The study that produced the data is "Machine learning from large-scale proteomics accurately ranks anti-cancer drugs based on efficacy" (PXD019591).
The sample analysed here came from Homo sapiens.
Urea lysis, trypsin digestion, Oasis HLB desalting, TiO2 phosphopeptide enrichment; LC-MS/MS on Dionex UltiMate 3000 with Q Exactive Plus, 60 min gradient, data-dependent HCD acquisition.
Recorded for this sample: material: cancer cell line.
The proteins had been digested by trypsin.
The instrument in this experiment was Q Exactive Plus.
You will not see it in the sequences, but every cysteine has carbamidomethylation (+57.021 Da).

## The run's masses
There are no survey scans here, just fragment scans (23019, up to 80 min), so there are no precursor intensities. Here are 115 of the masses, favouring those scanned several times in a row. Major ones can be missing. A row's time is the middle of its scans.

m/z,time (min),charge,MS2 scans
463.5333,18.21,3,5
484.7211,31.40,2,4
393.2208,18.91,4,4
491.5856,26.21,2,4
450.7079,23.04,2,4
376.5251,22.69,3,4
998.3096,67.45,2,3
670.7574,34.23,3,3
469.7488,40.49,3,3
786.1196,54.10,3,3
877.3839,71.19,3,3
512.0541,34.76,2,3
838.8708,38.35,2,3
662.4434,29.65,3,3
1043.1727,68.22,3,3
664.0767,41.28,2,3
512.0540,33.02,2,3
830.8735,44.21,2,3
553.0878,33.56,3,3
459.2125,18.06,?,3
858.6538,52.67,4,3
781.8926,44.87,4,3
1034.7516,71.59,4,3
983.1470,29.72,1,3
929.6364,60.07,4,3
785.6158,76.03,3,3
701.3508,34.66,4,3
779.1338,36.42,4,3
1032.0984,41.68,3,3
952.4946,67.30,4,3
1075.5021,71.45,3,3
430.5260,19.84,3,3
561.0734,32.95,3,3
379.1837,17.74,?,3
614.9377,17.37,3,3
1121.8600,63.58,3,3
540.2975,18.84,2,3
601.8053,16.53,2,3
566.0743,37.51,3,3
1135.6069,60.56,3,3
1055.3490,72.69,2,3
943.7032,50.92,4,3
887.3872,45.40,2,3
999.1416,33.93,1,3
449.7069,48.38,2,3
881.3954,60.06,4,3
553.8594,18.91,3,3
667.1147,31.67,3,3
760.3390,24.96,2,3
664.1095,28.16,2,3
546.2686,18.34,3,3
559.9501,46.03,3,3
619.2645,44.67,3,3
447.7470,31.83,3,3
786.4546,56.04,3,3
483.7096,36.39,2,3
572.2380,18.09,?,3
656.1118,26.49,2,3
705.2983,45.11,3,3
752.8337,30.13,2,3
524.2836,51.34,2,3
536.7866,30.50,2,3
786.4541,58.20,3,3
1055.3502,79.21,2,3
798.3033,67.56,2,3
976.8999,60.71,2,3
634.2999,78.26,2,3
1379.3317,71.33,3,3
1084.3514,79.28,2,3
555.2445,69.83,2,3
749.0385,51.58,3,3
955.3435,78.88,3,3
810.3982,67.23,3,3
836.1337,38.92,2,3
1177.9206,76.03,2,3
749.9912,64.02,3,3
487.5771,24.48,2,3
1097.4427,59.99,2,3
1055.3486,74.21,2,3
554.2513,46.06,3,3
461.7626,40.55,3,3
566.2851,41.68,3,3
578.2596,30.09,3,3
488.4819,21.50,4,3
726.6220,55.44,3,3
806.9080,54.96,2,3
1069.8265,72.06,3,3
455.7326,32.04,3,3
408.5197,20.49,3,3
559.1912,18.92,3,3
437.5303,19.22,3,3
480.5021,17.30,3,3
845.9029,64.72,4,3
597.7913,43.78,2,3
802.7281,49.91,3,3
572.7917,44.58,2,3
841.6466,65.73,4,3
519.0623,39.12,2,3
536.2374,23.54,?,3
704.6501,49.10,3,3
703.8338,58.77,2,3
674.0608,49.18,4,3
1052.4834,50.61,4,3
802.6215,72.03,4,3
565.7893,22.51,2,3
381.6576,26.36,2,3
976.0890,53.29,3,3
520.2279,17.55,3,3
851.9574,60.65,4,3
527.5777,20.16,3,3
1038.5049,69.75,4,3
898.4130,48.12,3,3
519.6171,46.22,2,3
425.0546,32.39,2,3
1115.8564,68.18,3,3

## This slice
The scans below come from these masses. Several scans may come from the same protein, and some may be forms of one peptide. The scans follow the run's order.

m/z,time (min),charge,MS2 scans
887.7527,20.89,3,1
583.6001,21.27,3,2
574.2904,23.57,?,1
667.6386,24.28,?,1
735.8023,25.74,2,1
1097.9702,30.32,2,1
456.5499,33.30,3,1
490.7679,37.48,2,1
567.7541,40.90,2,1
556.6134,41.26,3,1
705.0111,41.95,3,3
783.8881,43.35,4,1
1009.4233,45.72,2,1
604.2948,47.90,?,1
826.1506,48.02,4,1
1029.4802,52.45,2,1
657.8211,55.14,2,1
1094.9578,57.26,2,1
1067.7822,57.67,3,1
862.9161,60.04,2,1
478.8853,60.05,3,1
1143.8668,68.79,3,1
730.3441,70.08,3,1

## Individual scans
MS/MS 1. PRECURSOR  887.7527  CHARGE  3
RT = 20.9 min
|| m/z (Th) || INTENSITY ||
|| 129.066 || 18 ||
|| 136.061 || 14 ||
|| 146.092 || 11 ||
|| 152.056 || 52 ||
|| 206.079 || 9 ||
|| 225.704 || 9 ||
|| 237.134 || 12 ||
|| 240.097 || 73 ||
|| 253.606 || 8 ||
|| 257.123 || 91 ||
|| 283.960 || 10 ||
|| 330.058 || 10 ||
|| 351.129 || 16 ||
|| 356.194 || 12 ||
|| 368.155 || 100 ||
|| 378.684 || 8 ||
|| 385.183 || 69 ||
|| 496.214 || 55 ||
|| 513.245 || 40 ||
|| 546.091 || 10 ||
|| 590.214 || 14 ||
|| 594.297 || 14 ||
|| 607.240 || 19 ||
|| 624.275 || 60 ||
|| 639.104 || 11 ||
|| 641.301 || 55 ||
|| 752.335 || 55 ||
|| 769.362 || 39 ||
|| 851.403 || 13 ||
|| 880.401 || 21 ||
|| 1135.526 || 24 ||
What each peak is:
356.19	y(3) +HVT
257.12	b(2) +QQ
385.18	b(3) +Q
513.25	b(4) +Q
641.30	b(5) +Q
769.36	b(6) +Q
594.30	y(5)-H2O
851.40	y(7)-NH3
240.10	b(2)-NH3
368.16	b(3)-NH3
496.21	b(4)-NH3
624.28	b(5)-NH3
752.34	b(6)-NH3
880.40	b(7)-NH3
1135.53	b(9)-H2O
237.13	int HV
Candidate sequences:
#1 QQQQQQQQQQQQQQQQQQHVT, probability 90%
Source protein: Vascular endothelial zinc finger 1 (VEZF1, Q14119)

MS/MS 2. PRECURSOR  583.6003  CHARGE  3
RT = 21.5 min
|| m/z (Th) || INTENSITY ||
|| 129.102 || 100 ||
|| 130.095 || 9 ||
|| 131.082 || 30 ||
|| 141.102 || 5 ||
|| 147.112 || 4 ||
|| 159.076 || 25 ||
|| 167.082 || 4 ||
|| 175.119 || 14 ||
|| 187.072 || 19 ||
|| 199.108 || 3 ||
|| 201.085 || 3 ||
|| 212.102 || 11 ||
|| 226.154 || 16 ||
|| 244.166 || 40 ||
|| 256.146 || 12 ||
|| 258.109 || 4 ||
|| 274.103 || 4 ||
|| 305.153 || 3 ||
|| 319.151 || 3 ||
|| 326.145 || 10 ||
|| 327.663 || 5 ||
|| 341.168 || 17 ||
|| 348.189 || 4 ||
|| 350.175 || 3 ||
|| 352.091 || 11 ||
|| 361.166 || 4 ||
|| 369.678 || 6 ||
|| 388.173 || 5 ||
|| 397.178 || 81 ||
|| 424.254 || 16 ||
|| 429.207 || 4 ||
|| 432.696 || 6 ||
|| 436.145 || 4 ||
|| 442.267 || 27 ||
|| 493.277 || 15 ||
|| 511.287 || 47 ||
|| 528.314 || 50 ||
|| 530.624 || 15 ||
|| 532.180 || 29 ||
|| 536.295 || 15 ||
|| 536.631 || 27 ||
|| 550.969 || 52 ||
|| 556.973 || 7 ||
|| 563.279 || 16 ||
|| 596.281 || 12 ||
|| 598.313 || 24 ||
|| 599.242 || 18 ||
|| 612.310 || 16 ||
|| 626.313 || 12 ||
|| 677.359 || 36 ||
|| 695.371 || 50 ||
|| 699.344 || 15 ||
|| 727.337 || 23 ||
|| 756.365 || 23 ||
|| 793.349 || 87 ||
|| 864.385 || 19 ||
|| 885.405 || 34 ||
What each peak is:
147.11	y(1) +K
244.17	y(2) +P
442.27	y(4) +PT
793.35	y(7) +PSS[Phospho]
397.18	y(7)²⁺
864.39	y(8) +A
432.70	y(8)²⁺
159.08	b(2) +SA
612.31	b(6)
699.34	b(7) +S
350.18	b(7)²⁺
756.37	b(8) +G
885.41	b(9) +E
129.10	y(1)-H2O
226.15	y(2)-H2O
424.25	y(4)-H2O
511.29	y(5)-H3PO4
256.15	y(5)-H3PO4²⁺
598.31	y(6)-H3PO4
695.37	y(7)-H3PO4
348.19	y(7)-H3PO4²⁺
388.17	y(7)-H2O²⁺
341.17	b(7)-H2O²⁺
369.68	b(8)-H2O²⁺
131.08	a(2)
187.07	int GE
199.11	int PT
201.09	int EA
212.10	int PN
258.11	int GEA
274.10	int SGE
326.15	int PNN
352.09	int PSS[Phospho]
599.24	int PNNSGE
Candidate sequences:
#1 SAKPNNSGEAPSS[Phospho]PTPK, probability 90%
#2 SAKPNNSGEAPSSPT[Phospho]PK, probability 5%
The peaks do not settle the modification site.
Source protein: DNA ligase 3 (LIG3, P49916)

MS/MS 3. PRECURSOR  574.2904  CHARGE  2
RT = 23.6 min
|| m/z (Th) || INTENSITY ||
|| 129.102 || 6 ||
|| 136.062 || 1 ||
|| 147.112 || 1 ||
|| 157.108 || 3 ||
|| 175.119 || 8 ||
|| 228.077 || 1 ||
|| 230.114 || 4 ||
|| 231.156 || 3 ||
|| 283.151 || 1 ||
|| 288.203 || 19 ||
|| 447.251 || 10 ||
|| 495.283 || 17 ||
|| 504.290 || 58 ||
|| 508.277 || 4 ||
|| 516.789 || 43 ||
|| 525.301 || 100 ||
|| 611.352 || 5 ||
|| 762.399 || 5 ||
What each peak is:
175.12	y(1) +R
288.20	y(2) +I
611.35	y(5) +PPE
157.11	y(1)-H2O
447.25	y(8)-H3PO4²⁺
283.15	b(3)-H3PO4
762.40	b(7)-H3PO4
525.30	precursor-H3PO4²⁺
Candidate sequences:
#1 RGS[Phospho]RPPEIR, probability 99%
Source protein: RAS guanyl-releasing protein 2 (RASGRP2, Q7LDG7)

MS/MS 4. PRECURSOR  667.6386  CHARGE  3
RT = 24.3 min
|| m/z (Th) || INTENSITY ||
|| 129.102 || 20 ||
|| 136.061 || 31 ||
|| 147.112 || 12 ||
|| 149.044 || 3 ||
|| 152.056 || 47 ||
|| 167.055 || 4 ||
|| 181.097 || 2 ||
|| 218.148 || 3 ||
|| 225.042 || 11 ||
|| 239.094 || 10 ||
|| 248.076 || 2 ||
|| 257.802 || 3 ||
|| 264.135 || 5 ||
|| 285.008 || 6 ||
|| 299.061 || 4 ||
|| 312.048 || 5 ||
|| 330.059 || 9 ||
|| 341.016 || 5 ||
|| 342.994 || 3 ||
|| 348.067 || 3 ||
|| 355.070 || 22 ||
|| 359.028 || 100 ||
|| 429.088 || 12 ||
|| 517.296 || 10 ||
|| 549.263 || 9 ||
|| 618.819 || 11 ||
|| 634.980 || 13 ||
What each peak is:
147.11	y(1) +K
218.15	y(2) +A
517.30	y(5) +PTT
549.26	y(10)²⁺
129.10	y(1)-H2O
634.98	precursor-H3PO4³⁺
Candidate sequences:
#1 KSHSS[Phospho]PSLHQDEAPTTAK, probability 30%
#2 KSHS[Phospho]SPSLHQDEAPTTAK, probability 10%
#3 KSHSSPS[Phospho]LHQDEAPTTAK, probability 10%
#4 KS[Phospho]HSSPSLHQDEAPTTAK, probability 10%
The peaks do not settle the modification site.
Source protein: PH and SEC7 domain-containing protein 4 (PSD4, Q8NDX1), if the peptide is right

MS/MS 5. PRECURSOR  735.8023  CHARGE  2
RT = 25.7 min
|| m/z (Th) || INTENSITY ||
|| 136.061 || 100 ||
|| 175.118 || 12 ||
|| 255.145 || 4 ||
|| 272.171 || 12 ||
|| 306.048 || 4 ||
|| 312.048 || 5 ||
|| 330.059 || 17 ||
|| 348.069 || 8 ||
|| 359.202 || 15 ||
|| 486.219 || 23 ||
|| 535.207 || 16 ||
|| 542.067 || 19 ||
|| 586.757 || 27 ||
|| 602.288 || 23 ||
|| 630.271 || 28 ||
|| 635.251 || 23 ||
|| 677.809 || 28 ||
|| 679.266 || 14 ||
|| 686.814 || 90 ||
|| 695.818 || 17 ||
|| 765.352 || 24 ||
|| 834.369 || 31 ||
What each peak is:
175.12	y(1) +R
272.17	y(2) +P
359.20	y(3) +S
602.29	y(6) +GGE
765.35	y(7) +Y
535.21	y(9)²⁺ +HS[Phospho]
679.27	y(13)²⁺
255.15	y(2)-NH3
834.37	y(8)-H3PO4
486.22	y(9)-H3PO4²⁺
586.76	y(12)-H3PO4²⁺
630.27	y(13)-H3PO4²⁺
686.81	precursor-H3PO4²⁺
Candidate sequences:
#1 LSGGSHS[Phospho]YGGESPR, probability 99%
Source protein: Rap guanine nucleotide exchange factor 1 (RAPGEF1, Q13905)

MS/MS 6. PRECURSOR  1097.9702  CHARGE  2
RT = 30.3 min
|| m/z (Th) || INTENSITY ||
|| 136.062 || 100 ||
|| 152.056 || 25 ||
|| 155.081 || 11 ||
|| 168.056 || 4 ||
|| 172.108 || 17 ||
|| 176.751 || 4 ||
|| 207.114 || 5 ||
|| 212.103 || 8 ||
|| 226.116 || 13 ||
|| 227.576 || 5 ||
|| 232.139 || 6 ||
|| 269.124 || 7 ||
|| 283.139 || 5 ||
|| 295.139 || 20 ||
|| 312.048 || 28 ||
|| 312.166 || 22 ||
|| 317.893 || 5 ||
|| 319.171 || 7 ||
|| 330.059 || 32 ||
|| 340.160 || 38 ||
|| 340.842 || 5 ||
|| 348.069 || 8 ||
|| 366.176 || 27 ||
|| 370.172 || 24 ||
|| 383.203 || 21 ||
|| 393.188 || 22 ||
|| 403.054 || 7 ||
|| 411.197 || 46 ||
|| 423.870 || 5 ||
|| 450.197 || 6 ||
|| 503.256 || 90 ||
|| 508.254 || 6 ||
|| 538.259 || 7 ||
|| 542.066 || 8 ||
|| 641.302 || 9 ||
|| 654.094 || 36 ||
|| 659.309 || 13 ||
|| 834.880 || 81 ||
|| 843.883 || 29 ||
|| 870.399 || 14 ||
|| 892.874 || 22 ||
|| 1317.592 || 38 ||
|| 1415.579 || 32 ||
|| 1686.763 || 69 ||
What each peak is:
232.14	y(2) +GR
319.17	y(3) +S
503.26	y(5) +PS
1415.58	y(15)
892.87	y(20)²⁺
212.10	b(3) +GGP
269.12	b(4) +G
340.16	b(5) +A
411.20	b(6) +A
508.25	b(7) +P
659.31	y(7)-H3PO4
1317.59	y(15)-H3PO4
1686.76	y(20)-H3PO4
843.88	y(20)-H3PO4²⁺
393.19	b(6)-H2O
312.17	a(5)
383.20	a(6)
155.08	int GP
226.12	int PGA
283.14	int GPGA
370.17	int PGGAS
Candidate sequences:
#1 GGPGAAPGGASPASSSSAASS[Phospho]PSSGR, probability 75%
#2 GGPGAAPGGASPASSSSAAS[Phospho]SPSSGR, probability 10%
The peaks do not settle the modification site.
Source protein: Krueppel-like factor 16 (KLF16, Q9BXK1)

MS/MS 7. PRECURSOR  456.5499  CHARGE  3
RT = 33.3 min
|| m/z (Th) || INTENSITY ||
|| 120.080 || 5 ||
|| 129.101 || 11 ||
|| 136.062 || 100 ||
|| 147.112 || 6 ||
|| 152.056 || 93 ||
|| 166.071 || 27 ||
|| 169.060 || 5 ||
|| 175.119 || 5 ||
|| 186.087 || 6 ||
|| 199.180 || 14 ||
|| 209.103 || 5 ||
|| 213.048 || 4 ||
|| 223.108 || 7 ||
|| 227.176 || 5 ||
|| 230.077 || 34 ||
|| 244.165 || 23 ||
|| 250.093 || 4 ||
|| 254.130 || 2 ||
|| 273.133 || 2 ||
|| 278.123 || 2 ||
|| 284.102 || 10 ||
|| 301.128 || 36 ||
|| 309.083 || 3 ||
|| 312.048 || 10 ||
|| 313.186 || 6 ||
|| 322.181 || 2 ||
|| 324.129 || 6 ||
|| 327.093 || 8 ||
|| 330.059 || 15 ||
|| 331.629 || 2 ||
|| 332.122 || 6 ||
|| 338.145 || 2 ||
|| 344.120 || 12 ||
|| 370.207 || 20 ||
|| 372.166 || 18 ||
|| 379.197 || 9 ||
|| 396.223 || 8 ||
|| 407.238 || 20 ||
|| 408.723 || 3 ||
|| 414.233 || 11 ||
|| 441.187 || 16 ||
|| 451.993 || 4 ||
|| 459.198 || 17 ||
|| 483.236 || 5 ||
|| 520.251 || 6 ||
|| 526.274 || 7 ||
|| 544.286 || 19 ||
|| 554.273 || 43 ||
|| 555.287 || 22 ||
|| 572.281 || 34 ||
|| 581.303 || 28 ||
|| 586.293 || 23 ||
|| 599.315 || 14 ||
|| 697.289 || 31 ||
What each peak is:
147.11	y(1) +K
244.17	y(2) +P
697.29	y(6)
301.13	b(2) +YH
372.17	b(3) +A
459.20	b(4) +S
572.28	b(5) +L
129.10	y(1)-H2O
313.19	y(3)-H3PO4
414.23	y(4)-H3PO4
599.32	y(6)-H3PO4
441.19	b(4)-H2O
554.27	b(5)-H2O
273.13	a(2)
544.29	a(5)
Candidate sequences:
#1 YHASLVGQTS[Phospho]PK, probability 95%
Source protein: Nucleolar protein 58 (NOP58, Q9Y2X3)

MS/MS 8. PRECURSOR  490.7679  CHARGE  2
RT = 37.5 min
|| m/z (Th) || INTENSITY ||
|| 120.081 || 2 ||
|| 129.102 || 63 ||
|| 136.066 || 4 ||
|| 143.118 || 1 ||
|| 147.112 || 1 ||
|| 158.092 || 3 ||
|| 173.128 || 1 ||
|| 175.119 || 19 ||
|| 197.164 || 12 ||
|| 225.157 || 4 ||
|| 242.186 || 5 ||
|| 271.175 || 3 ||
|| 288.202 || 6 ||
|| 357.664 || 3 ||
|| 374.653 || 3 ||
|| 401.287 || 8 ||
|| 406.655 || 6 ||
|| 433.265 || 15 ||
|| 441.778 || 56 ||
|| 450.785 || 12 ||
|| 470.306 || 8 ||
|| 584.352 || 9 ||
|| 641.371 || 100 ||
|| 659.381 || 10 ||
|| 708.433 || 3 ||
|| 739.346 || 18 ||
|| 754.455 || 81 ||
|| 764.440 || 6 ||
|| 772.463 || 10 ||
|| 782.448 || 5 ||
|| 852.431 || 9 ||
What each peak is:
175.12	y(1) +R
288.20	y(2) +L
401.29	y(3) +L
739.35	y(6) +GNS[Phospho]
852.43	y(7) +L
242.19	b(2) +KL
158.09	y(1)-NH3
271.18	y(2)-NH3
470.31	y(4)-H3PO4
584.35	y(5)-H3PO4
641.37	y(6)-H3PO4
754.46	y(7)-H3PO4
225.16	b(2)-NH3
708.43	b(7)-H3PO4
441.78	precursor-H3PO4²⁺
Candidate sequences:
#1 KLGNS[Phospho]LLR, probability 99%
Source protein: Nuclear mitotic apparatus protein 1 (NUMA1, Q14980)

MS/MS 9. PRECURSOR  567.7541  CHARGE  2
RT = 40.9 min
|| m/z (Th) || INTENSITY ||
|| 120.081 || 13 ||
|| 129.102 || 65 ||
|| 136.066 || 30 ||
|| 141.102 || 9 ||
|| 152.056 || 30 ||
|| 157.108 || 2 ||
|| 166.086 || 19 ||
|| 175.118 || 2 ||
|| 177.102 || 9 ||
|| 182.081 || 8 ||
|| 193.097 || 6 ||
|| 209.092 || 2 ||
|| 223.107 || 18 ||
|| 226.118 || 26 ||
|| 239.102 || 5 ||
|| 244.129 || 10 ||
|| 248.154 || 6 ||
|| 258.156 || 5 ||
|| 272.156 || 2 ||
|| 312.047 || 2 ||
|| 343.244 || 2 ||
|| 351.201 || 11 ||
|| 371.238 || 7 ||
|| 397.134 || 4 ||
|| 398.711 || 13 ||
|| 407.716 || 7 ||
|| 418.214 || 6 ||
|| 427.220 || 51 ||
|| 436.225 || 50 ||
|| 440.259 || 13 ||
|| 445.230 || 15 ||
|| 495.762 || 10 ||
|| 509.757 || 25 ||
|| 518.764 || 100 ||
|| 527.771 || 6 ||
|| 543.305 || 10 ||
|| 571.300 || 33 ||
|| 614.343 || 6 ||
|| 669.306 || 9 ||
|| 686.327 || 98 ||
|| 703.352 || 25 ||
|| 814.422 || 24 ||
What each peak is:
166.09	y(1) +F
223.11	y(2) +G
351.20	y(3) +K
258.16	b(2) +RT
371.24	b(3) +L
440.26	b(4)-H3PO4
571.30	b(5)-H3PO4
686.33	b(6)-H3PO4
814.42	b(7)-H3PO4
407.72	b(7)-H3PO4²⁺
436.23	b(8)-H3PO4²⁺
343.24	a(3)
518.76	precursor-H3PO4²⁺
244.13	int DK
120.08	immonium F
Candidate sequences:
#1 RTLS[Phospho]MDKGF, probability 99%
Source protein: ATP-dependent 6-phosphofructokinase, liver type (PFKL, P17858)

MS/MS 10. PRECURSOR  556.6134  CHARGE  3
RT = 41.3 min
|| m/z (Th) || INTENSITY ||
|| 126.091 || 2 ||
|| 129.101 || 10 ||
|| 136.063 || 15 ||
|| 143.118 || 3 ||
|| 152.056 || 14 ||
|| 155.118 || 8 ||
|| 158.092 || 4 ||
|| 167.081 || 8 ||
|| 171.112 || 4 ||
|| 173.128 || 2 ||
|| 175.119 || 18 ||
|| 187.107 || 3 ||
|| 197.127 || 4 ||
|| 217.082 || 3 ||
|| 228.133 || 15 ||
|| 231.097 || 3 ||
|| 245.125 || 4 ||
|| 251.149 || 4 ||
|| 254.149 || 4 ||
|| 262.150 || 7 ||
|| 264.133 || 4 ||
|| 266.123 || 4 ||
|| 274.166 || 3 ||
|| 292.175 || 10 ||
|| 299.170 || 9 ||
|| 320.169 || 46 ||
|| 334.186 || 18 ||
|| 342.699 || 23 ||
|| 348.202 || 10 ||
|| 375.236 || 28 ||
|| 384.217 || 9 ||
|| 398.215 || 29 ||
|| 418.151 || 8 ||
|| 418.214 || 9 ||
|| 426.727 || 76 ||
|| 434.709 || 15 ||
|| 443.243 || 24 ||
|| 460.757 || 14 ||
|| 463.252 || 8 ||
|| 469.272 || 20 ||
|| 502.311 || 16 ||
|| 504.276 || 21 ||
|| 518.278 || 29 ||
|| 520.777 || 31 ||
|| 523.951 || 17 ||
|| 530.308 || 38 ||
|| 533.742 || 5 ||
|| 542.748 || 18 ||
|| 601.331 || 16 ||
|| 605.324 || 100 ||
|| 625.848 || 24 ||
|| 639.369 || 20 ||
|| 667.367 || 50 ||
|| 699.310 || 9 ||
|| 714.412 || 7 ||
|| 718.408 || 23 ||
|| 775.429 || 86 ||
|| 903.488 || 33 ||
What each peak is:
175.12	y(1) +R
262.15	y(2) +S
375.24	y(3) +L
504.28	y(4) +E
605.32	y(5) +T
718.41	y(6) +I
775.43	y(7) +G
903.49	y(8) +Q
520.78	y(9)²⁺ +H
625.85	y(11)²⁺ +PI
463.25	y(12)³⁺ +H
418.15	b(3) +S[Phospho]LH
158.09	y(1)-NH3
245.13	y(2)-NH3
443.24	y(8)-H2O²⁺
320.17	b(3)-H3PO4
530.31	b(5)-H3PO4
667.37	b(6)-H3PO4
334.19	b(6)-H3PO4²⁺
398.22	b(7)-H3PO4²⁺
426.73	b(8)-H3PO4²⁺
523.95	precursor-H3PO4³⁺
143.12	int GI-CO
171.11	int GI
231.10	int TE
251.15	int LH
266.12	int HQ
299.17	int QGI
348.20	int LHP
Candidate sequences:
#1 S[Phospho]LHPIHQGITELSR, probability 99%
Source protein: Kinetochore-associated protein DSN1 homolog (DSN1, Q9H410)

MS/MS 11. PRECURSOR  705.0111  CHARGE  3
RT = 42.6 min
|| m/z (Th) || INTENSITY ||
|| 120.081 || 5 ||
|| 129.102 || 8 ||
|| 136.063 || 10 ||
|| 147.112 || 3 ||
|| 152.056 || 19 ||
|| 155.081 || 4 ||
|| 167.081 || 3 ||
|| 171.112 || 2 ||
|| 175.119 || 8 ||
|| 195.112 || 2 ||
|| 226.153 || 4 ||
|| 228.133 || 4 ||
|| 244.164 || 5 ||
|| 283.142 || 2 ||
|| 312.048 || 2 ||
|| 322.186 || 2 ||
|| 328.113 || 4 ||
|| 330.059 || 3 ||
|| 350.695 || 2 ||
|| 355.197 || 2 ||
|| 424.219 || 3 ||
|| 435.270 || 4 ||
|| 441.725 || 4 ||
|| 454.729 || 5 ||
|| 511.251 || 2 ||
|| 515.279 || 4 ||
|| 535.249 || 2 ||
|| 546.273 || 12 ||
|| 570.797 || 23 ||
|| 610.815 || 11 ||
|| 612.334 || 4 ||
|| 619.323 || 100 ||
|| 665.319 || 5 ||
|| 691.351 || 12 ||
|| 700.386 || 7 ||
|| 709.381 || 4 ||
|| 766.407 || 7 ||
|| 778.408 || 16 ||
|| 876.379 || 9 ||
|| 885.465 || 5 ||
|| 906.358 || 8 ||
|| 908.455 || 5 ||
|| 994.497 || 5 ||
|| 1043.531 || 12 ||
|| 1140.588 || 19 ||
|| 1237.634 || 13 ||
What each peak is:
175.12	y(1) +R
322.19	y(2) +F
435.27	y(3) +L
700.39	y(5) +HQ
350.70	y(5)²⁺
885.47	y(7) +NA
1043.53	y(9) +SA
1140.59	y(10) +P
570.80	y(10)²⁺
1237.63	y(11) +P
619.32	y(11)²⁺
876.38	b(8)
610.82	y(11)-NH3²⁺
424.22	b(4)-H2O
511.25	b(5)-H3PO4
665.32	b(7)-H3PO4
778.41	b(8)-H3PO4
171.11	a(2)
155.08	int PG
195.11	int PP
226.15	int PK
120.08	immonium F
Candidate sequences:
#1 TPKDS[Phospho]PGIPPSANAHQLFR, probability 55%
#2 T[Phospho]PKDSPGIPPSANAHQLFR, probability 40%
The peaks do not settle the modification site.
Source protein: Ribosomal protein S6 kinase alpha-3 (RPS6KA3, P51812)

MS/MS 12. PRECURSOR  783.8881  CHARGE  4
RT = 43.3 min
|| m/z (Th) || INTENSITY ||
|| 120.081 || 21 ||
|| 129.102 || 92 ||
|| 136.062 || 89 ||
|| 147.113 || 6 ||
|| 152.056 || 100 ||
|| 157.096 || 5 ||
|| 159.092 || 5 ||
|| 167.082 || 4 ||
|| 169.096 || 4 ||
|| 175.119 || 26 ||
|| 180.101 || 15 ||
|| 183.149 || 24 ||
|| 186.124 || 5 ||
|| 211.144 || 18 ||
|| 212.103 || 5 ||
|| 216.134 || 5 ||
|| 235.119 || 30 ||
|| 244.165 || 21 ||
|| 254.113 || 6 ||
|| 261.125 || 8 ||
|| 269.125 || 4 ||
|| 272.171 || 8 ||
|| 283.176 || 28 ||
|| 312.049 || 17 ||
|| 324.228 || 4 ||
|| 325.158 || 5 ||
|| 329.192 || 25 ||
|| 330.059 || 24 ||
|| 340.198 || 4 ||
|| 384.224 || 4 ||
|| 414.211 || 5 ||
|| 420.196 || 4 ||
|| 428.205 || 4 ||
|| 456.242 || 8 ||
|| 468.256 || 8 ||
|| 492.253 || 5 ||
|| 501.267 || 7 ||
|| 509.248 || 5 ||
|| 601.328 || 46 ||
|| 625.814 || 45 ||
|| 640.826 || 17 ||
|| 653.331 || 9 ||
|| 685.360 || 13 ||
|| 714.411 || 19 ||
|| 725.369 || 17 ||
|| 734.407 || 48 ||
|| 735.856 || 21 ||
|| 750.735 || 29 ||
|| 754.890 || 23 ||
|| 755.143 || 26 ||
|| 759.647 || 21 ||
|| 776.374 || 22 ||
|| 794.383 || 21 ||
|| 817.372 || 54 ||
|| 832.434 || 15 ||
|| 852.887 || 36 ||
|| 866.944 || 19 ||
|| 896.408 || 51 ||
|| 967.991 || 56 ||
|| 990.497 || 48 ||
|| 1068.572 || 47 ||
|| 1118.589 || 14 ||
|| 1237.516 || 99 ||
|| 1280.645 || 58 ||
What each peak is:
175.12	y(1) +R
601.33	y(5)
714.41	y(6) +L
1068.57	y(10)
1280.65	y(12) +PD
640.83	y(12)²⁺
832.43	y(16)²⁺
325.16	b(3) +[Gln->pyro-Glu]-QGR
509.25	b(5) +PS
794.38	b(8) +PTS
990.50	b(10) +PV
1118.59	b(11) +K
866.94	y(17)-H3PO4²⁺
776.37	b(8)-H2O
324.23	int LPL
384.22	int PASK
Candidate sequences:
#1 [Gln->pyro-Glu]-QGRPSPTSPVKPSS[Phospho]PASKPDGPAELPLTDR, probability 85%
Source protein: Rap guanine nucleotide exchange factor 1 (RAPGEF1, Q13905)

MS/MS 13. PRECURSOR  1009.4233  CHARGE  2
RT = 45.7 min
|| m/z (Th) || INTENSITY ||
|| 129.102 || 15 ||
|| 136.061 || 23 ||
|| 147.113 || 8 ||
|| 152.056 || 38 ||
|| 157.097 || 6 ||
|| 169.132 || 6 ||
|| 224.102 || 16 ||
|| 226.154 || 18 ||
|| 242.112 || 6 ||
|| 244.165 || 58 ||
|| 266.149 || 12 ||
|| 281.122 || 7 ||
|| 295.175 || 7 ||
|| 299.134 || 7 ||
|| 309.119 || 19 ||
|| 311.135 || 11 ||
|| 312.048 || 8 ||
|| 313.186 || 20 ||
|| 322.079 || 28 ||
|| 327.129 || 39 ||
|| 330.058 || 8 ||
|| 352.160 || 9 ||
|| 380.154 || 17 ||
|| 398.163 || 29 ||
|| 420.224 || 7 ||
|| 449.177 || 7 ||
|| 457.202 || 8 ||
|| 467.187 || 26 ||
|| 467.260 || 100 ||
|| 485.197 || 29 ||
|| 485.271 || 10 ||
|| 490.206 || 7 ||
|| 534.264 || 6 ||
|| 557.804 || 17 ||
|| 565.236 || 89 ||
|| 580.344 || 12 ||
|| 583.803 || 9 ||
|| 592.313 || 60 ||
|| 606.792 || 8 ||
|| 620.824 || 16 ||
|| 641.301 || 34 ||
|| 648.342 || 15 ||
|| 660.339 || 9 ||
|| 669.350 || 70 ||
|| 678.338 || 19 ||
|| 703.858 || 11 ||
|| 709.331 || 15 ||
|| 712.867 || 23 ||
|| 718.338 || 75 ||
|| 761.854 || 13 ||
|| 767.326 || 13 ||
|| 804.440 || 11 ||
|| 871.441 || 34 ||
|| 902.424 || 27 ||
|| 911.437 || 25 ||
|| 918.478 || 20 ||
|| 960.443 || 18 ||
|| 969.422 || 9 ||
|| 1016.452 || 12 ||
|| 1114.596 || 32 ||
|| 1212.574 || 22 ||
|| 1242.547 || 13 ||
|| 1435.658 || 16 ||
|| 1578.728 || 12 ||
What each peak is:
147.11	y(1) +K
244.17	y(2) +P
565.24	y(5) +PGS[Phospho]
1016.45	y(9)
1212.57	y(11) +PV
606.79	y(11)²⁺
767.33	y(14)²⁺ +PGS[Phospho]
327.13	b(3) +[Gln->pyro-Glu]-QNT
398.16	b(4) +A
485.20	b(5) +S
129.10	y(1)-H2O
226.15	y(2)-H2O
313.19	y(3)-H3PO4
467.26	y(5)-H3PO4
580.34	y(6)-H3PO4
804.44	y(8)-H3PO4
918.48	y(9)-H3PO4
1114.60	y(11)-H3PO4
557.80	y(11)-H3PO4²⁺
641.30	y(12)-H3PO4²⁺
1435.66	y(14)-H3PO4
718.34	y(14)-H3PO4²⁺
761.85	y(15)-H3PO4²⁺
309.12	b(3)-H2O
380.15	b(4)-H2O
467.19	b(5)-H2O
1242.55	b(13)-H3PO4
299.13	a(3)
457.20	a(5)
224.10	int SPG-H2O
242.11	int SPG
322.08	int PGS[Phospho]
648.34	int PVNSHL
Candidate sequences:
#1 [Gln->pyro-Glu]-QNTASPGS[Phospho]PVNSHLPGS[Phospho]PK, probability 99%
Source protein: PH and SEC7 domain-containing protein 4 (PSD4, Q8NDX1)

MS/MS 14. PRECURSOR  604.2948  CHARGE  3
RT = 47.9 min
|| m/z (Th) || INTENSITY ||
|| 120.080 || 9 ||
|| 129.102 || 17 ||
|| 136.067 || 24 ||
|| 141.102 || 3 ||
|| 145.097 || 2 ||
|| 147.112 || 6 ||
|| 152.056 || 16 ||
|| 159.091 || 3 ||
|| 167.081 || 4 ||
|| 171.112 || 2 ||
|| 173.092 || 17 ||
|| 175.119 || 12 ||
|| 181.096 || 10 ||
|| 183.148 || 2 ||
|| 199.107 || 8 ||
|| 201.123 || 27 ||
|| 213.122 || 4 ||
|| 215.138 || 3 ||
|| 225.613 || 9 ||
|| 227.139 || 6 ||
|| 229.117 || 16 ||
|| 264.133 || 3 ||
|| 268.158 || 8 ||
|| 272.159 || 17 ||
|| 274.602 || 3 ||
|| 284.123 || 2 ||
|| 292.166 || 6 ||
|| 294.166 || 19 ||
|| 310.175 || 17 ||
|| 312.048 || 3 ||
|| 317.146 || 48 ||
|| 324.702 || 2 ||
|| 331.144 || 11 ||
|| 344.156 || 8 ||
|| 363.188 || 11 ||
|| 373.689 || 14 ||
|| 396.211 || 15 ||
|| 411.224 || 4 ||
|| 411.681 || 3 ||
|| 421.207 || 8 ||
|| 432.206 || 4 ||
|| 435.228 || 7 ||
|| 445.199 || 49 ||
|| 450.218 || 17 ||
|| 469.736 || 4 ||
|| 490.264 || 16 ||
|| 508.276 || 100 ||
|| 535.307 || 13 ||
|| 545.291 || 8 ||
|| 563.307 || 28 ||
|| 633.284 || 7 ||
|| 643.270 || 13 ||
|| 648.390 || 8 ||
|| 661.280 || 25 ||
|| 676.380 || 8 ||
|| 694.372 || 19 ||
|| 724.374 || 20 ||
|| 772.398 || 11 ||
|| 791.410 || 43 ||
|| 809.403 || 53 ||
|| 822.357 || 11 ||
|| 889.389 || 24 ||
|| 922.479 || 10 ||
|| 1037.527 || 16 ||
What each peak is:
147.11	y(1) +K
310.18	y(2) +Y
411.22	y(3) +T
508.28	y(4) +P
694.37	y(6) +SV
809.40	y(7) +D
922.48	y(8) +I
294.17	b(2) +RH
274.60	b(4)²⁺ +S[Phospho]S
661.28	b(5) +L
331.14	b(5)²⁺
889.39	b(7) +ID
445.20	b(7)²⁺
129.10	y(1)-H2O
292.17	y(2)-H2O
490.26	y(4)-H2O
363.19	b(3)-H3PO4
450.22	b(4)-H3PO4
225.61	b(4)-H3PO4²⁺
563.31	b(5)-H3PO4
643.27	b(5)-H2O
676.38	b(6)-H3PO4
791.41	b(7)-H3PO4
396.21	b(7)-H3PO4²⁺
633.28	a(5)
171.11	int PT-CO
181.10	int PT-H2O
199.11	int PT
201.12	int SL
229.12	int ID
Candidate sequences:
#1 RHS[Phospho]SLIDIDSVPTYK, probability 90%
#2 RHSS[Phospho]LIDIDSVPTYK, probability 10%
The peaks do not settle the modification site.
Source protein: RAS guanyl-releasing protein 2 (RASGRP2, Q7LDG7)

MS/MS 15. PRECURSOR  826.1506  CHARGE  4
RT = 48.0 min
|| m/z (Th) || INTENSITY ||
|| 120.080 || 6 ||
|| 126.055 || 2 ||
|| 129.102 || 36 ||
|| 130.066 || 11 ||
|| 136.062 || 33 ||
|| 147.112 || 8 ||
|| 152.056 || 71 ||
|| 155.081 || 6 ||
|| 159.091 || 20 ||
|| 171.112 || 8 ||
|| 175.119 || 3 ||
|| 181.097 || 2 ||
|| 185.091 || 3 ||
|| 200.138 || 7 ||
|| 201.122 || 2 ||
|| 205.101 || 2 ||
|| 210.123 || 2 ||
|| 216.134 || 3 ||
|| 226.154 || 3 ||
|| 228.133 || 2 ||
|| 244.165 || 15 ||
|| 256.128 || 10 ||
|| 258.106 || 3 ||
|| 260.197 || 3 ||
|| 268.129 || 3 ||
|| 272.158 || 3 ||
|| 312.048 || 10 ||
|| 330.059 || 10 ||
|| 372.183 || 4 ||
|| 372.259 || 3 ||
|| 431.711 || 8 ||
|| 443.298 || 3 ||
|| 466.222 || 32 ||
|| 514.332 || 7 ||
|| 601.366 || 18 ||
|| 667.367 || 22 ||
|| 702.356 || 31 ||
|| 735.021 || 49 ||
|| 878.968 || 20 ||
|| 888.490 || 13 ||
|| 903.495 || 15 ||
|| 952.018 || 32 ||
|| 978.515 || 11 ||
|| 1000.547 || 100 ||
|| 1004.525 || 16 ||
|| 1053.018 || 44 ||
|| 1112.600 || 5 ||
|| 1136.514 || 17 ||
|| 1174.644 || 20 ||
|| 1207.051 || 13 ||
What each peak is:
147.11	y(1) +K
244.17	y(2) +P
372.26	y(3) +K
443.30	y(4) +A
514.33	y(5) +A
601.37	y(6) +S
888.49	y(8) +WT
903.50	y(16)²⁺
952.02	y(17)²⁺ +P
1000.55	y(18)²⁺ +P
667.37	y(18)³⁺
216.13	b(2) +SK
1207.05	b(22)²⁺
129.10	y(1)-H2O
226.15	y(2)-H2O
372.18	b(4)-H3PO4
159.09	immonium W
Candidate sequences:
#1 SKSS[Phospho]PTSPTSCTPPPRPPVLEEWTSAAKPK with an M+1 precursor, probability 40%
#2 SKSSPTS[Phospho]PTSCTPPPRPPVLEEWTSAAKPK with an M+1 precursor, probability 20%
#3 SKS[Phospho]SPTSPTSCTPPPRPPVLEEWTSAAKPK with an M+1 precursor, probability 15%
The peaks do not settle the modification site.
Source protein: RAS guanyl-releasing protein 2 (RASGRP2, Q7LDG7), if the peptide is right

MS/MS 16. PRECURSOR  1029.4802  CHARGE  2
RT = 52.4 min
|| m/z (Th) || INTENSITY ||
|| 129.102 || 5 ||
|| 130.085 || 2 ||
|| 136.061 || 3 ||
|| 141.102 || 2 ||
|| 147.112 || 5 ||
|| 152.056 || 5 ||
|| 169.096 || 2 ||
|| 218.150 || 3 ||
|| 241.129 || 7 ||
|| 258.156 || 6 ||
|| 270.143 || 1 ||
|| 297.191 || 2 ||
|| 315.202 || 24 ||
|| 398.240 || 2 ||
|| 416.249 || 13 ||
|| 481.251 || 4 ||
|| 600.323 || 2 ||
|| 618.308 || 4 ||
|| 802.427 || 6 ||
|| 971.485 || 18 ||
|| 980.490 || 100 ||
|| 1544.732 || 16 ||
What each peak is:
147.11	y(1) +K
218.15	y(2) +A
315.20	y(3) +P
416.25	y(4) +T
618.31	y(6) +SD
802.43	y(8) +AL
258.16	b(2) +TR
129.10	y(1)-H2O
130.09	y(1)-NH3
297.19	y(3)-H2O
398.24	y(4)-H2O
241.13	b(2)-NH3
481.25	b(5)-H2O
1544.73	b(15)-H3PO4
980.49	precursor-H3PO4²⁺
141.10	int PA-CO
169.10	int PA
270.14	int TPA
Candidate sequences:
#1 TRPGSFQS[Phospho]LSDALSDTPAK, probability 30%
#2 TRPGS[Phospho]FQSLSDALSDTPAK, probability 30%
#3 TRPGSFQSLS[Phospho]DALSDTPAK, probability 25%
The peaks do not settle the modification site.
Source protein: Spermatogenesis-defective protein 39 homolog (VIPAS39, Q9H9C1)

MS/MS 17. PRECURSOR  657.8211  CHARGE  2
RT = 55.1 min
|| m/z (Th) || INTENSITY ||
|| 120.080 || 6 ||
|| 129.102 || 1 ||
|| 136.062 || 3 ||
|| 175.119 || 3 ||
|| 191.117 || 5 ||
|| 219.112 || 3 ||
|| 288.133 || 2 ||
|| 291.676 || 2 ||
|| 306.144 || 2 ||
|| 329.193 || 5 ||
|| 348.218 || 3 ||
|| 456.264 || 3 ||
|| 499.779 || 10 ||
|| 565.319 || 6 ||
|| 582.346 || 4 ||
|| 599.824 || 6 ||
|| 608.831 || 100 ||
What each peak is:
175.12	y(1) +R
329.19	y(3) +PG
582.35	y(5) +PR
291.68	y(5)²⁺
348.22	y(6)²⁺ +L
219.11	b(2) +AF
306.14	b(3) +S
565.32	y(5)-NH3
456.26	y(8)-H3PO4²⁺
499.78	y(9)-H3PO4²⁺
288.13	b(3)-H2O
191.12	a(2)
608.83	precursor-H3PO4²⁺
120.08	immonium F
Candidate sequences:
#1 AFSFS[Phospho]LPRPGR, probability 98%
Source protein: RAS guanyl-releasing protein 2 (RASGRP2, Q7LDG7)

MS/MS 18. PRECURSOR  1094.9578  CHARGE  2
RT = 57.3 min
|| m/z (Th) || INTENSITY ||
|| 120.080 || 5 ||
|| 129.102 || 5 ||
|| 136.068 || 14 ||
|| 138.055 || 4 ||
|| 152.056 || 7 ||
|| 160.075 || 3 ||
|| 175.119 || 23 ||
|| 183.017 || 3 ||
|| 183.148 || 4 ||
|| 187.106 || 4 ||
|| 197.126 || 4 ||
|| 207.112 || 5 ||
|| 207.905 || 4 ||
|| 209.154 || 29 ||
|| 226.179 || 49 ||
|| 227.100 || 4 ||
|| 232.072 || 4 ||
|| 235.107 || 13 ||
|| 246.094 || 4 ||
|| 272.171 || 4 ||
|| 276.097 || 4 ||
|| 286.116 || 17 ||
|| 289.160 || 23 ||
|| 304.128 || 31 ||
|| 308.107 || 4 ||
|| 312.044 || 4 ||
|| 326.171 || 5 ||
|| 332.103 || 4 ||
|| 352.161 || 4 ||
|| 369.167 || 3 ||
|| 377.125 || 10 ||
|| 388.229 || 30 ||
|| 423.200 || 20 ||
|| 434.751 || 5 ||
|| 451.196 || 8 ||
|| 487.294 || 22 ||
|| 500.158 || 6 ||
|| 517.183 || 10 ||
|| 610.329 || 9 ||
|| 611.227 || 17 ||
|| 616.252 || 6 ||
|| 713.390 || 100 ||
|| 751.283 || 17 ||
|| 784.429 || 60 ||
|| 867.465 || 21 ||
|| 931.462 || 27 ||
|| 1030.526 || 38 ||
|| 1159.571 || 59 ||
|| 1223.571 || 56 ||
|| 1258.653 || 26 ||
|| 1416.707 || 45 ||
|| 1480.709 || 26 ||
What each peak is:
175.12	y(1) +R
289.16	y(2) +N
388.23	y(3) +V
487.29	y(4) +V
713.39	y(6) +PE
784.43	y(7) +A
931.46	y(8) +M[Oxidation]
1223.57	y(10) +EY
1480.71	y(13) +GTV
235.11	b(2) +AY
867.47	y(8)-CH4SO
1030.53	y(9)-CH4SO
1159.57	y(10)-CH4SO
1416.71	y(13)-CH4SO
304.13	b(3)-H3PO4
451.20	b(4)-H3PO4
611.23	b(5)-H3PO4
207.11	a(2)
227.10	int PE
308.11	int FC
326.17	int PEV
120.08	immonium F
Candidate sequences:
#1 AYS[Phospho]FCGTVEYM[Oxidation]APEVVNR, probability 99%
Source protein: Ribosomal protein S6 kinase alpha-3 (RPS6KA3, P51812) (or a close relative)

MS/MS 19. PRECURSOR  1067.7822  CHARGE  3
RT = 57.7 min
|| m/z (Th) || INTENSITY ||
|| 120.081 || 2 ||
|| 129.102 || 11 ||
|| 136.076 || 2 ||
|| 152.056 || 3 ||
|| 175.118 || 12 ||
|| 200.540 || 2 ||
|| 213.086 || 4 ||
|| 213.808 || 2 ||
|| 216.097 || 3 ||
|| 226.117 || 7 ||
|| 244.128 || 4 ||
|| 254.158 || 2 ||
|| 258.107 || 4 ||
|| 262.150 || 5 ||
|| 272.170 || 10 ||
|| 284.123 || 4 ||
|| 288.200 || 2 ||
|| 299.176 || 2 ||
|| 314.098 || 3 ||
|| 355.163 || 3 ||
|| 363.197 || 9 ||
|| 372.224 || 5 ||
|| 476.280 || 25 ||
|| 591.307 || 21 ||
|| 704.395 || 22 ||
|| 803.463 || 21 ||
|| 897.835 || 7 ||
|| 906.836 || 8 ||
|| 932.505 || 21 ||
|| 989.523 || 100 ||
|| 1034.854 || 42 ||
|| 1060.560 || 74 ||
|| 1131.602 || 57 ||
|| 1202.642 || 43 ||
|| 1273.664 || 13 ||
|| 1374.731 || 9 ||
What each peak is:
175.12	y(1) +R
262.15	y(2) +S
363.20	y(3) +T
476.28	y(4) +L
591.31	y(5) +D
704.40	y(6) +L
803.46	y(7) +V
932.51	y(8) +E
989.52	y(9) +G
1060.56	y(10) +A
1131.60	y(11) +A
1202.64	y(12) +A
1273.66	y(13) +A
1374.73	y(14) +T
314.10	b(3)-H3PO4
216.10	int SQ
226.12	int VGS-H2O
244.13	int VGS
258.11	int AGE
Candidate sequences:
#1 ES[Phospho]DVGSHDSTDSQSDAETAAAAGEVLDLTSR, probability 25%
#2 ESDVGS[Phospho]HDSTDSQSDAETAAAAGEVLDLTSR, probability 20%
#3 ESDVGSHDS[Phospho]TDSQSDAETAAAAGEVLDLTSR, probability 15%
#4 ESDVGSHDSTDSQS[Phospho]DAETAAAAGEVLDLTSR, probability 10%
The peaks do not settle the modification site.
Source protein: a variant or close relative of Ras-responsive element-binding protein 1 (RREB1, Q92766), if the peptide is right

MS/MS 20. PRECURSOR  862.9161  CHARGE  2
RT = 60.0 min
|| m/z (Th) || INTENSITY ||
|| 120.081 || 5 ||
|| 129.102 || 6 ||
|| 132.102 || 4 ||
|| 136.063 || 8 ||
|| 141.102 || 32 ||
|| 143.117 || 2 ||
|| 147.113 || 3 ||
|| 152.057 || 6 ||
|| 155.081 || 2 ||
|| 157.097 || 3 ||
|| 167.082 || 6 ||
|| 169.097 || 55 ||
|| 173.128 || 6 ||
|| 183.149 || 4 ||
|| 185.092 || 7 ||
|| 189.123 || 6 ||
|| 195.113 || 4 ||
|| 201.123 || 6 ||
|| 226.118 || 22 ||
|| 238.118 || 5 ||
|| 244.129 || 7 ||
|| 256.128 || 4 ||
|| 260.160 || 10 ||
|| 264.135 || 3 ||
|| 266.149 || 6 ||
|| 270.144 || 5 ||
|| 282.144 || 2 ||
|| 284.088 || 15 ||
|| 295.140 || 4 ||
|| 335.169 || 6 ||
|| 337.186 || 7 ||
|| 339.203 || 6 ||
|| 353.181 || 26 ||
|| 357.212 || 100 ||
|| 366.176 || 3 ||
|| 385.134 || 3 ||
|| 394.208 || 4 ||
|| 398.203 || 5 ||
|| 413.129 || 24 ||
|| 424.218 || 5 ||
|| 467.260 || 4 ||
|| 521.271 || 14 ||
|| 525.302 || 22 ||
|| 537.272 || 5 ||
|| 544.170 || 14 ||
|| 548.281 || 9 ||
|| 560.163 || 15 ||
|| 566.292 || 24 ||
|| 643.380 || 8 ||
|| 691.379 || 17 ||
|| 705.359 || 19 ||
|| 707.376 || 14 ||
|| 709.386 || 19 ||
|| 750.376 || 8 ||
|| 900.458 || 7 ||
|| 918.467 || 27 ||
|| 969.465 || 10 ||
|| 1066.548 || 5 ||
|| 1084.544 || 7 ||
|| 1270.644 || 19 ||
What each peak is:
132.10	y(1) +L
189.12	y(2) +G
260.16	y(3) +A
357.21	y(4) +P
525.30	y(6) +PA
709.39	y(8) +PS
201.12	b(2) +SL
339.20	y(4)-H2O
691.38	y(8)-H2O
398.20	b(5)-H2O
566.29	b(7)-H2O
750.38	b(9)-H3PO4
918.47	b(11)-H3PO4
1270.64	b(15)-H3PO4
173.13	a(2)
226.12	int PAG
238.12	int SPA-H2O
256.13	int SPA
264.14	int PSP-H2O
266.15	int PAP
282.14	int PSP
337.19	int PAPA
353.18	int SPAP
394.21	int PAPAG
521.27	int PAPSPA
Candidate sequences:
#1 SLAGSPAPS[Phospho]PAPSPAPAGL, probability 50%
#2 SLAGS[Phospho]PAPSPAPSPAPAGL, probability 40%
The peaks do not settle the modification site.
Source protein: Krueppel-like factor 16 (KLF16, Q9BXK1)

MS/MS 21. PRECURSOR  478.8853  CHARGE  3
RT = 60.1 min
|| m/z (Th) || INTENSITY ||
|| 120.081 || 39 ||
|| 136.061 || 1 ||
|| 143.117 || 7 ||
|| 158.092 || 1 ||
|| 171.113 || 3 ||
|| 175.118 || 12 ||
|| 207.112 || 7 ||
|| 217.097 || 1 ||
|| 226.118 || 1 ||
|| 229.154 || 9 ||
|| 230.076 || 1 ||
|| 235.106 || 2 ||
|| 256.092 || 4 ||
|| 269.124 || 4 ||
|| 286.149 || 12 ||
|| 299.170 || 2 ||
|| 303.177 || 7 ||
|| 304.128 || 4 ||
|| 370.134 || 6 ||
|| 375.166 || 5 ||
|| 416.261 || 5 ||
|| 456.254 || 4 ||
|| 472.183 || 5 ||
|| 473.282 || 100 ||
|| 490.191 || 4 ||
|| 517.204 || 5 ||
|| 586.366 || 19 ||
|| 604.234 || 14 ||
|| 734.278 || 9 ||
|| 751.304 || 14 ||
What each peak is:
175.12	y(1) +R
303.18	y(2) +Q
416.26	y(3) +I
473.28	y(4) +G
586.37	y(5) +I
235.11	b(2) +SF
158.09	y(1)-NH3
286.15	y(2)-NH3
456.25	y(4)-NH3
217.10	b(2)-H2O
304.13	b(3)-H3PO4
375.17	b(4)-H3PO4
490.19	b(5)-H3PO4
604.23	b(6)-H3PO4
751.30	b(7)-H3PO4
207.11	a(2)
143.12	int IG-CO
171.11	int IG
230.08	int DN
299.17	int GIQ
120.08	immonium F
Candidate sequences:
#1 SFS[Phospho]ADNFIGIQR, probability 65%
#2 S[Phospho]FSADNFIGIQR, probability 30%
The peaks do not settle the modification site.
Source protein: Cyclin-Y-like protein 1 (CCNYL1, Q8N7R7)

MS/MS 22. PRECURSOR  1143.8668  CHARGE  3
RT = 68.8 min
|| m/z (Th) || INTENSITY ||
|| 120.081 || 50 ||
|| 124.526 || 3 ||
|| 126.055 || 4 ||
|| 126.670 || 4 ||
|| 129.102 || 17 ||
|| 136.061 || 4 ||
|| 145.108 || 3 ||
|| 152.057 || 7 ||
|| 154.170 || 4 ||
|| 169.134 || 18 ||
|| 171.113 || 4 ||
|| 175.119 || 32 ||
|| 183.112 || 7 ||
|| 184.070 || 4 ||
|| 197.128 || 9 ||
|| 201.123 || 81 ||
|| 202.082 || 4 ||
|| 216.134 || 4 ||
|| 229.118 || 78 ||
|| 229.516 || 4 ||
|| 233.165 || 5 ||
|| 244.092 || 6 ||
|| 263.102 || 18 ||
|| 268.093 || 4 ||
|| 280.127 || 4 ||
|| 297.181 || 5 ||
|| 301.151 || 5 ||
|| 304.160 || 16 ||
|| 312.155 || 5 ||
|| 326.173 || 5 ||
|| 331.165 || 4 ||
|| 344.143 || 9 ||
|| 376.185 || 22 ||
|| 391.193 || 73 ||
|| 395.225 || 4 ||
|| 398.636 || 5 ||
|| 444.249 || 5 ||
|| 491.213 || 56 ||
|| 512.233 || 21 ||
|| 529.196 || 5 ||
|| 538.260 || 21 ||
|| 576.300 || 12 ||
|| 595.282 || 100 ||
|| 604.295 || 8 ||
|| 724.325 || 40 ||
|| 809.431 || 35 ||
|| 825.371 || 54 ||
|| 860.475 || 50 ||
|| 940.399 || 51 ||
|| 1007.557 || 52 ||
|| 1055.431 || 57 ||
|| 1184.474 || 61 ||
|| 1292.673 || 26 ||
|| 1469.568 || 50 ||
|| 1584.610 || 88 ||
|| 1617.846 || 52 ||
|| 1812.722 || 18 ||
What each peak is:
860.48	y(8)
1007.56	y(9) +F
1292.67	y(12) +DAV
1617.85	y(15) +PVE
809.43	y(15)²⁺
216.13	b(2) +KS
1812.72	b(16)
129.10	y(1)-H2O
512.23	b(10)-H3PO4²⁺
301.15	int SNV
312.16	int DPV
326.17	int PVE
344.14	int VED
120.08	immonium F
Candidate sequences:
#1 KSS[Phospho]TGS[Phospho]ISNVLFSTQDPVEDAVFGEATNLKK, probability 10%
#2 KSS[Phospho]TGSIS[Phospho]NVLFSTQDPVEDAVFGEATNLKK, probability 10%
#3 KSSTGS[Phospho]IS[Phospho]NVLFSTQDPVEDAVFGEATNLKK, probability 10%
The peaks do not settle the modification site.
Source protein: DENN domain-containing protein 4C (DENND4C, Q5VZ89), if the peptide is right

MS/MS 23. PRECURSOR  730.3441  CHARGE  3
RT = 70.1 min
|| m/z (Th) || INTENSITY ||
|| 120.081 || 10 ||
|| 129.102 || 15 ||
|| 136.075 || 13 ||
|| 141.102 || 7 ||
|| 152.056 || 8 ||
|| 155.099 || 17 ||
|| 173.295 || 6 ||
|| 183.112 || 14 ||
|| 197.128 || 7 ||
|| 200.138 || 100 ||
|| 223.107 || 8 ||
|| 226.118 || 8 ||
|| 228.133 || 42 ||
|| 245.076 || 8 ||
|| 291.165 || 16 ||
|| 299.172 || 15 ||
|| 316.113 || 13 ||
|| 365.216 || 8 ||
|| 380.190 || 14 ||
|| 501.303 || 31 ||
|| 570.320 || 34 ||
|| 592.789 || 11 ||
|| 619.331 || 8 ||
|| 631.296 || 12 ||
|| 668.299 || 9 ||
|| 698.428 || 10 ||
What each peak is:
291.17	y(3) +GSK
501.30	y(5) +PL
668.30	y(6) +S[Phospho]
228.13	b(2) +NL
299.17	b(3) +A
129.10	y(1)-H2O
570.32	y(6)-H3PO4
200.14	a(2)
245.08	int DE
316.11	int ADE
136.08	immonium Y
Candidate sequences:
#1 NLADEIESYMNLKS[Phospho]PLGSK, probability 90%
Source protein: DENN domain-containing protein 4C (DENND4C, Q5VZ89)

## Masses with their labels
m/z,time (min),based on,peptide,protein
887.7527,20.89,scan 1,QQQQQQQQQQQQQQQQQQHVT,VEZF1
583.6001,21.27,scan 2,SAKPNNSGEAPSS[Phospho]PTPK (site uncertain),LIG3
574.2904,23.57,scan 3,RGS[Phospho]RPPEIR,RASGRP2
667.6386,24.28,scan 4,KSHSS[Phospho]PSLHQDEAPTTAK (only a guess),"PSD4, if the peptide is right"
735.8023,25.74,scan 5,LSGGSHS[Phospho]YGGESPR,RAPGEF1
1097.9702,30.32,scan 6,GGPGAAPGGASPASSSSAASS[Phospho]PSSGR (site uncertain),KLF16
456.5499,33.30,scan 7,YHASLVGQTS[Phospho]PK,NOP58
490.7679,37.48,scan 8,KLGNS[Phospho]LLR,NUMA1
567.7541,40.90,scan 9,RTLS[Phospho]MDKGF,PFKL
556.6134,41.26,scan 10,S[Phospho]LHPIHQGITELSR,DSN1
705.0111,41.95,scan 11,TPKDS[Phospho]PGIPPSANAHQLFR (site uncertain),RPS6KA3
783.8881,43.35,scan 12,[Gln->pyro-Glu]-QGRPSPTSPVKPSS[Phospho]PASKPDGPAELPLTDR,RAPGEF1
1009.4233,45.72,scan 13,[Gln->pyro-Glu]-QNTASPGS[Phospho]PVNSHLPGS[Phospho]PK,PSD4
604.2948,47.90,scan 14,RHS[Phospho]SLIDIDSVPTYK (site uncertain),RASGRP2
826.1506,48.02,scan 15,SKSS[Phospho]PTSPTSCTPPPRPPVLEEWTSAAKPK with an M+1 precursor (only a guess),"RASGRP2, if the peptide is right"
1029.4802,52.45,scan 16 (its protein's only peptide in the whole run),TRPGSFQS[Phospho]LSDALSDTPAK (site uncertain),VIPAS39 (rests on one peptide)
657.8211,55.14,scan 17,AFSFS[Phospho]LPRPGR,RASGRP2
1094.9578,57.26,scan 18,AYS[Phospho]FCGTVEYM[Oxidation]APEVVNR,RPS6KA3 (or a close relative)
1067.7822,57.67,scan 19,ES[Phospho]DVGSHDSTDSQSDAETAAAAGEVLDLTSR (only a guess),"a variant or close relative of RREB1, if the peptide is right"
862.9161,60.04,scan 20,SLAGSPAPS[Phospho]PAPSPAPAGL (site uncertain),KLF16
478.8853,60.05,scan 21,SFS[Phospho]ADNFIGIQR (site uncertain),CCNYL1
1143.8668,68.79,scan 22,KSS[Phospho]TGS[Phospho]ISNVLFSTQDPVEDAVFGEATNLKK (only a guess),"DENND4C, if the peptide is right"
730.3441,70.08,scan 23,NLADEIESYMNLKS[Phospho]PLGSK,DENND4C

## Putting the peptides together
- Scans 3, 14 and 17: 3 peptides of RAS guanyl-releasing protein 2 (RASGRP2, Q7LDG7). These scans cover residues 114-128 and 574-593 of its 609 residues. Scan 15 may belong here too.
- Scans 5 and 12: 2 peptides of Rap guanine nucleotide exchange factor 1 (RAPGEF1, Q13905). These scans cover residues 210-239 and 334-347 of its 1077 residues.
- Scans 6 and 20: 2 peptides of Krueppel-like factor 16 (KLF16, Q9BXK1). These scans cover residues 89-114 and 234-252 of its 252 residues.
- Scans 11 and 18: 2 peptides of Ribosomal protein S6 kinase alpha-3 (RPS6KA3, P51812). These scans cover residues 225-242 and 365-383 of its 740 residues. 1 of the peptides could also come from a close relative.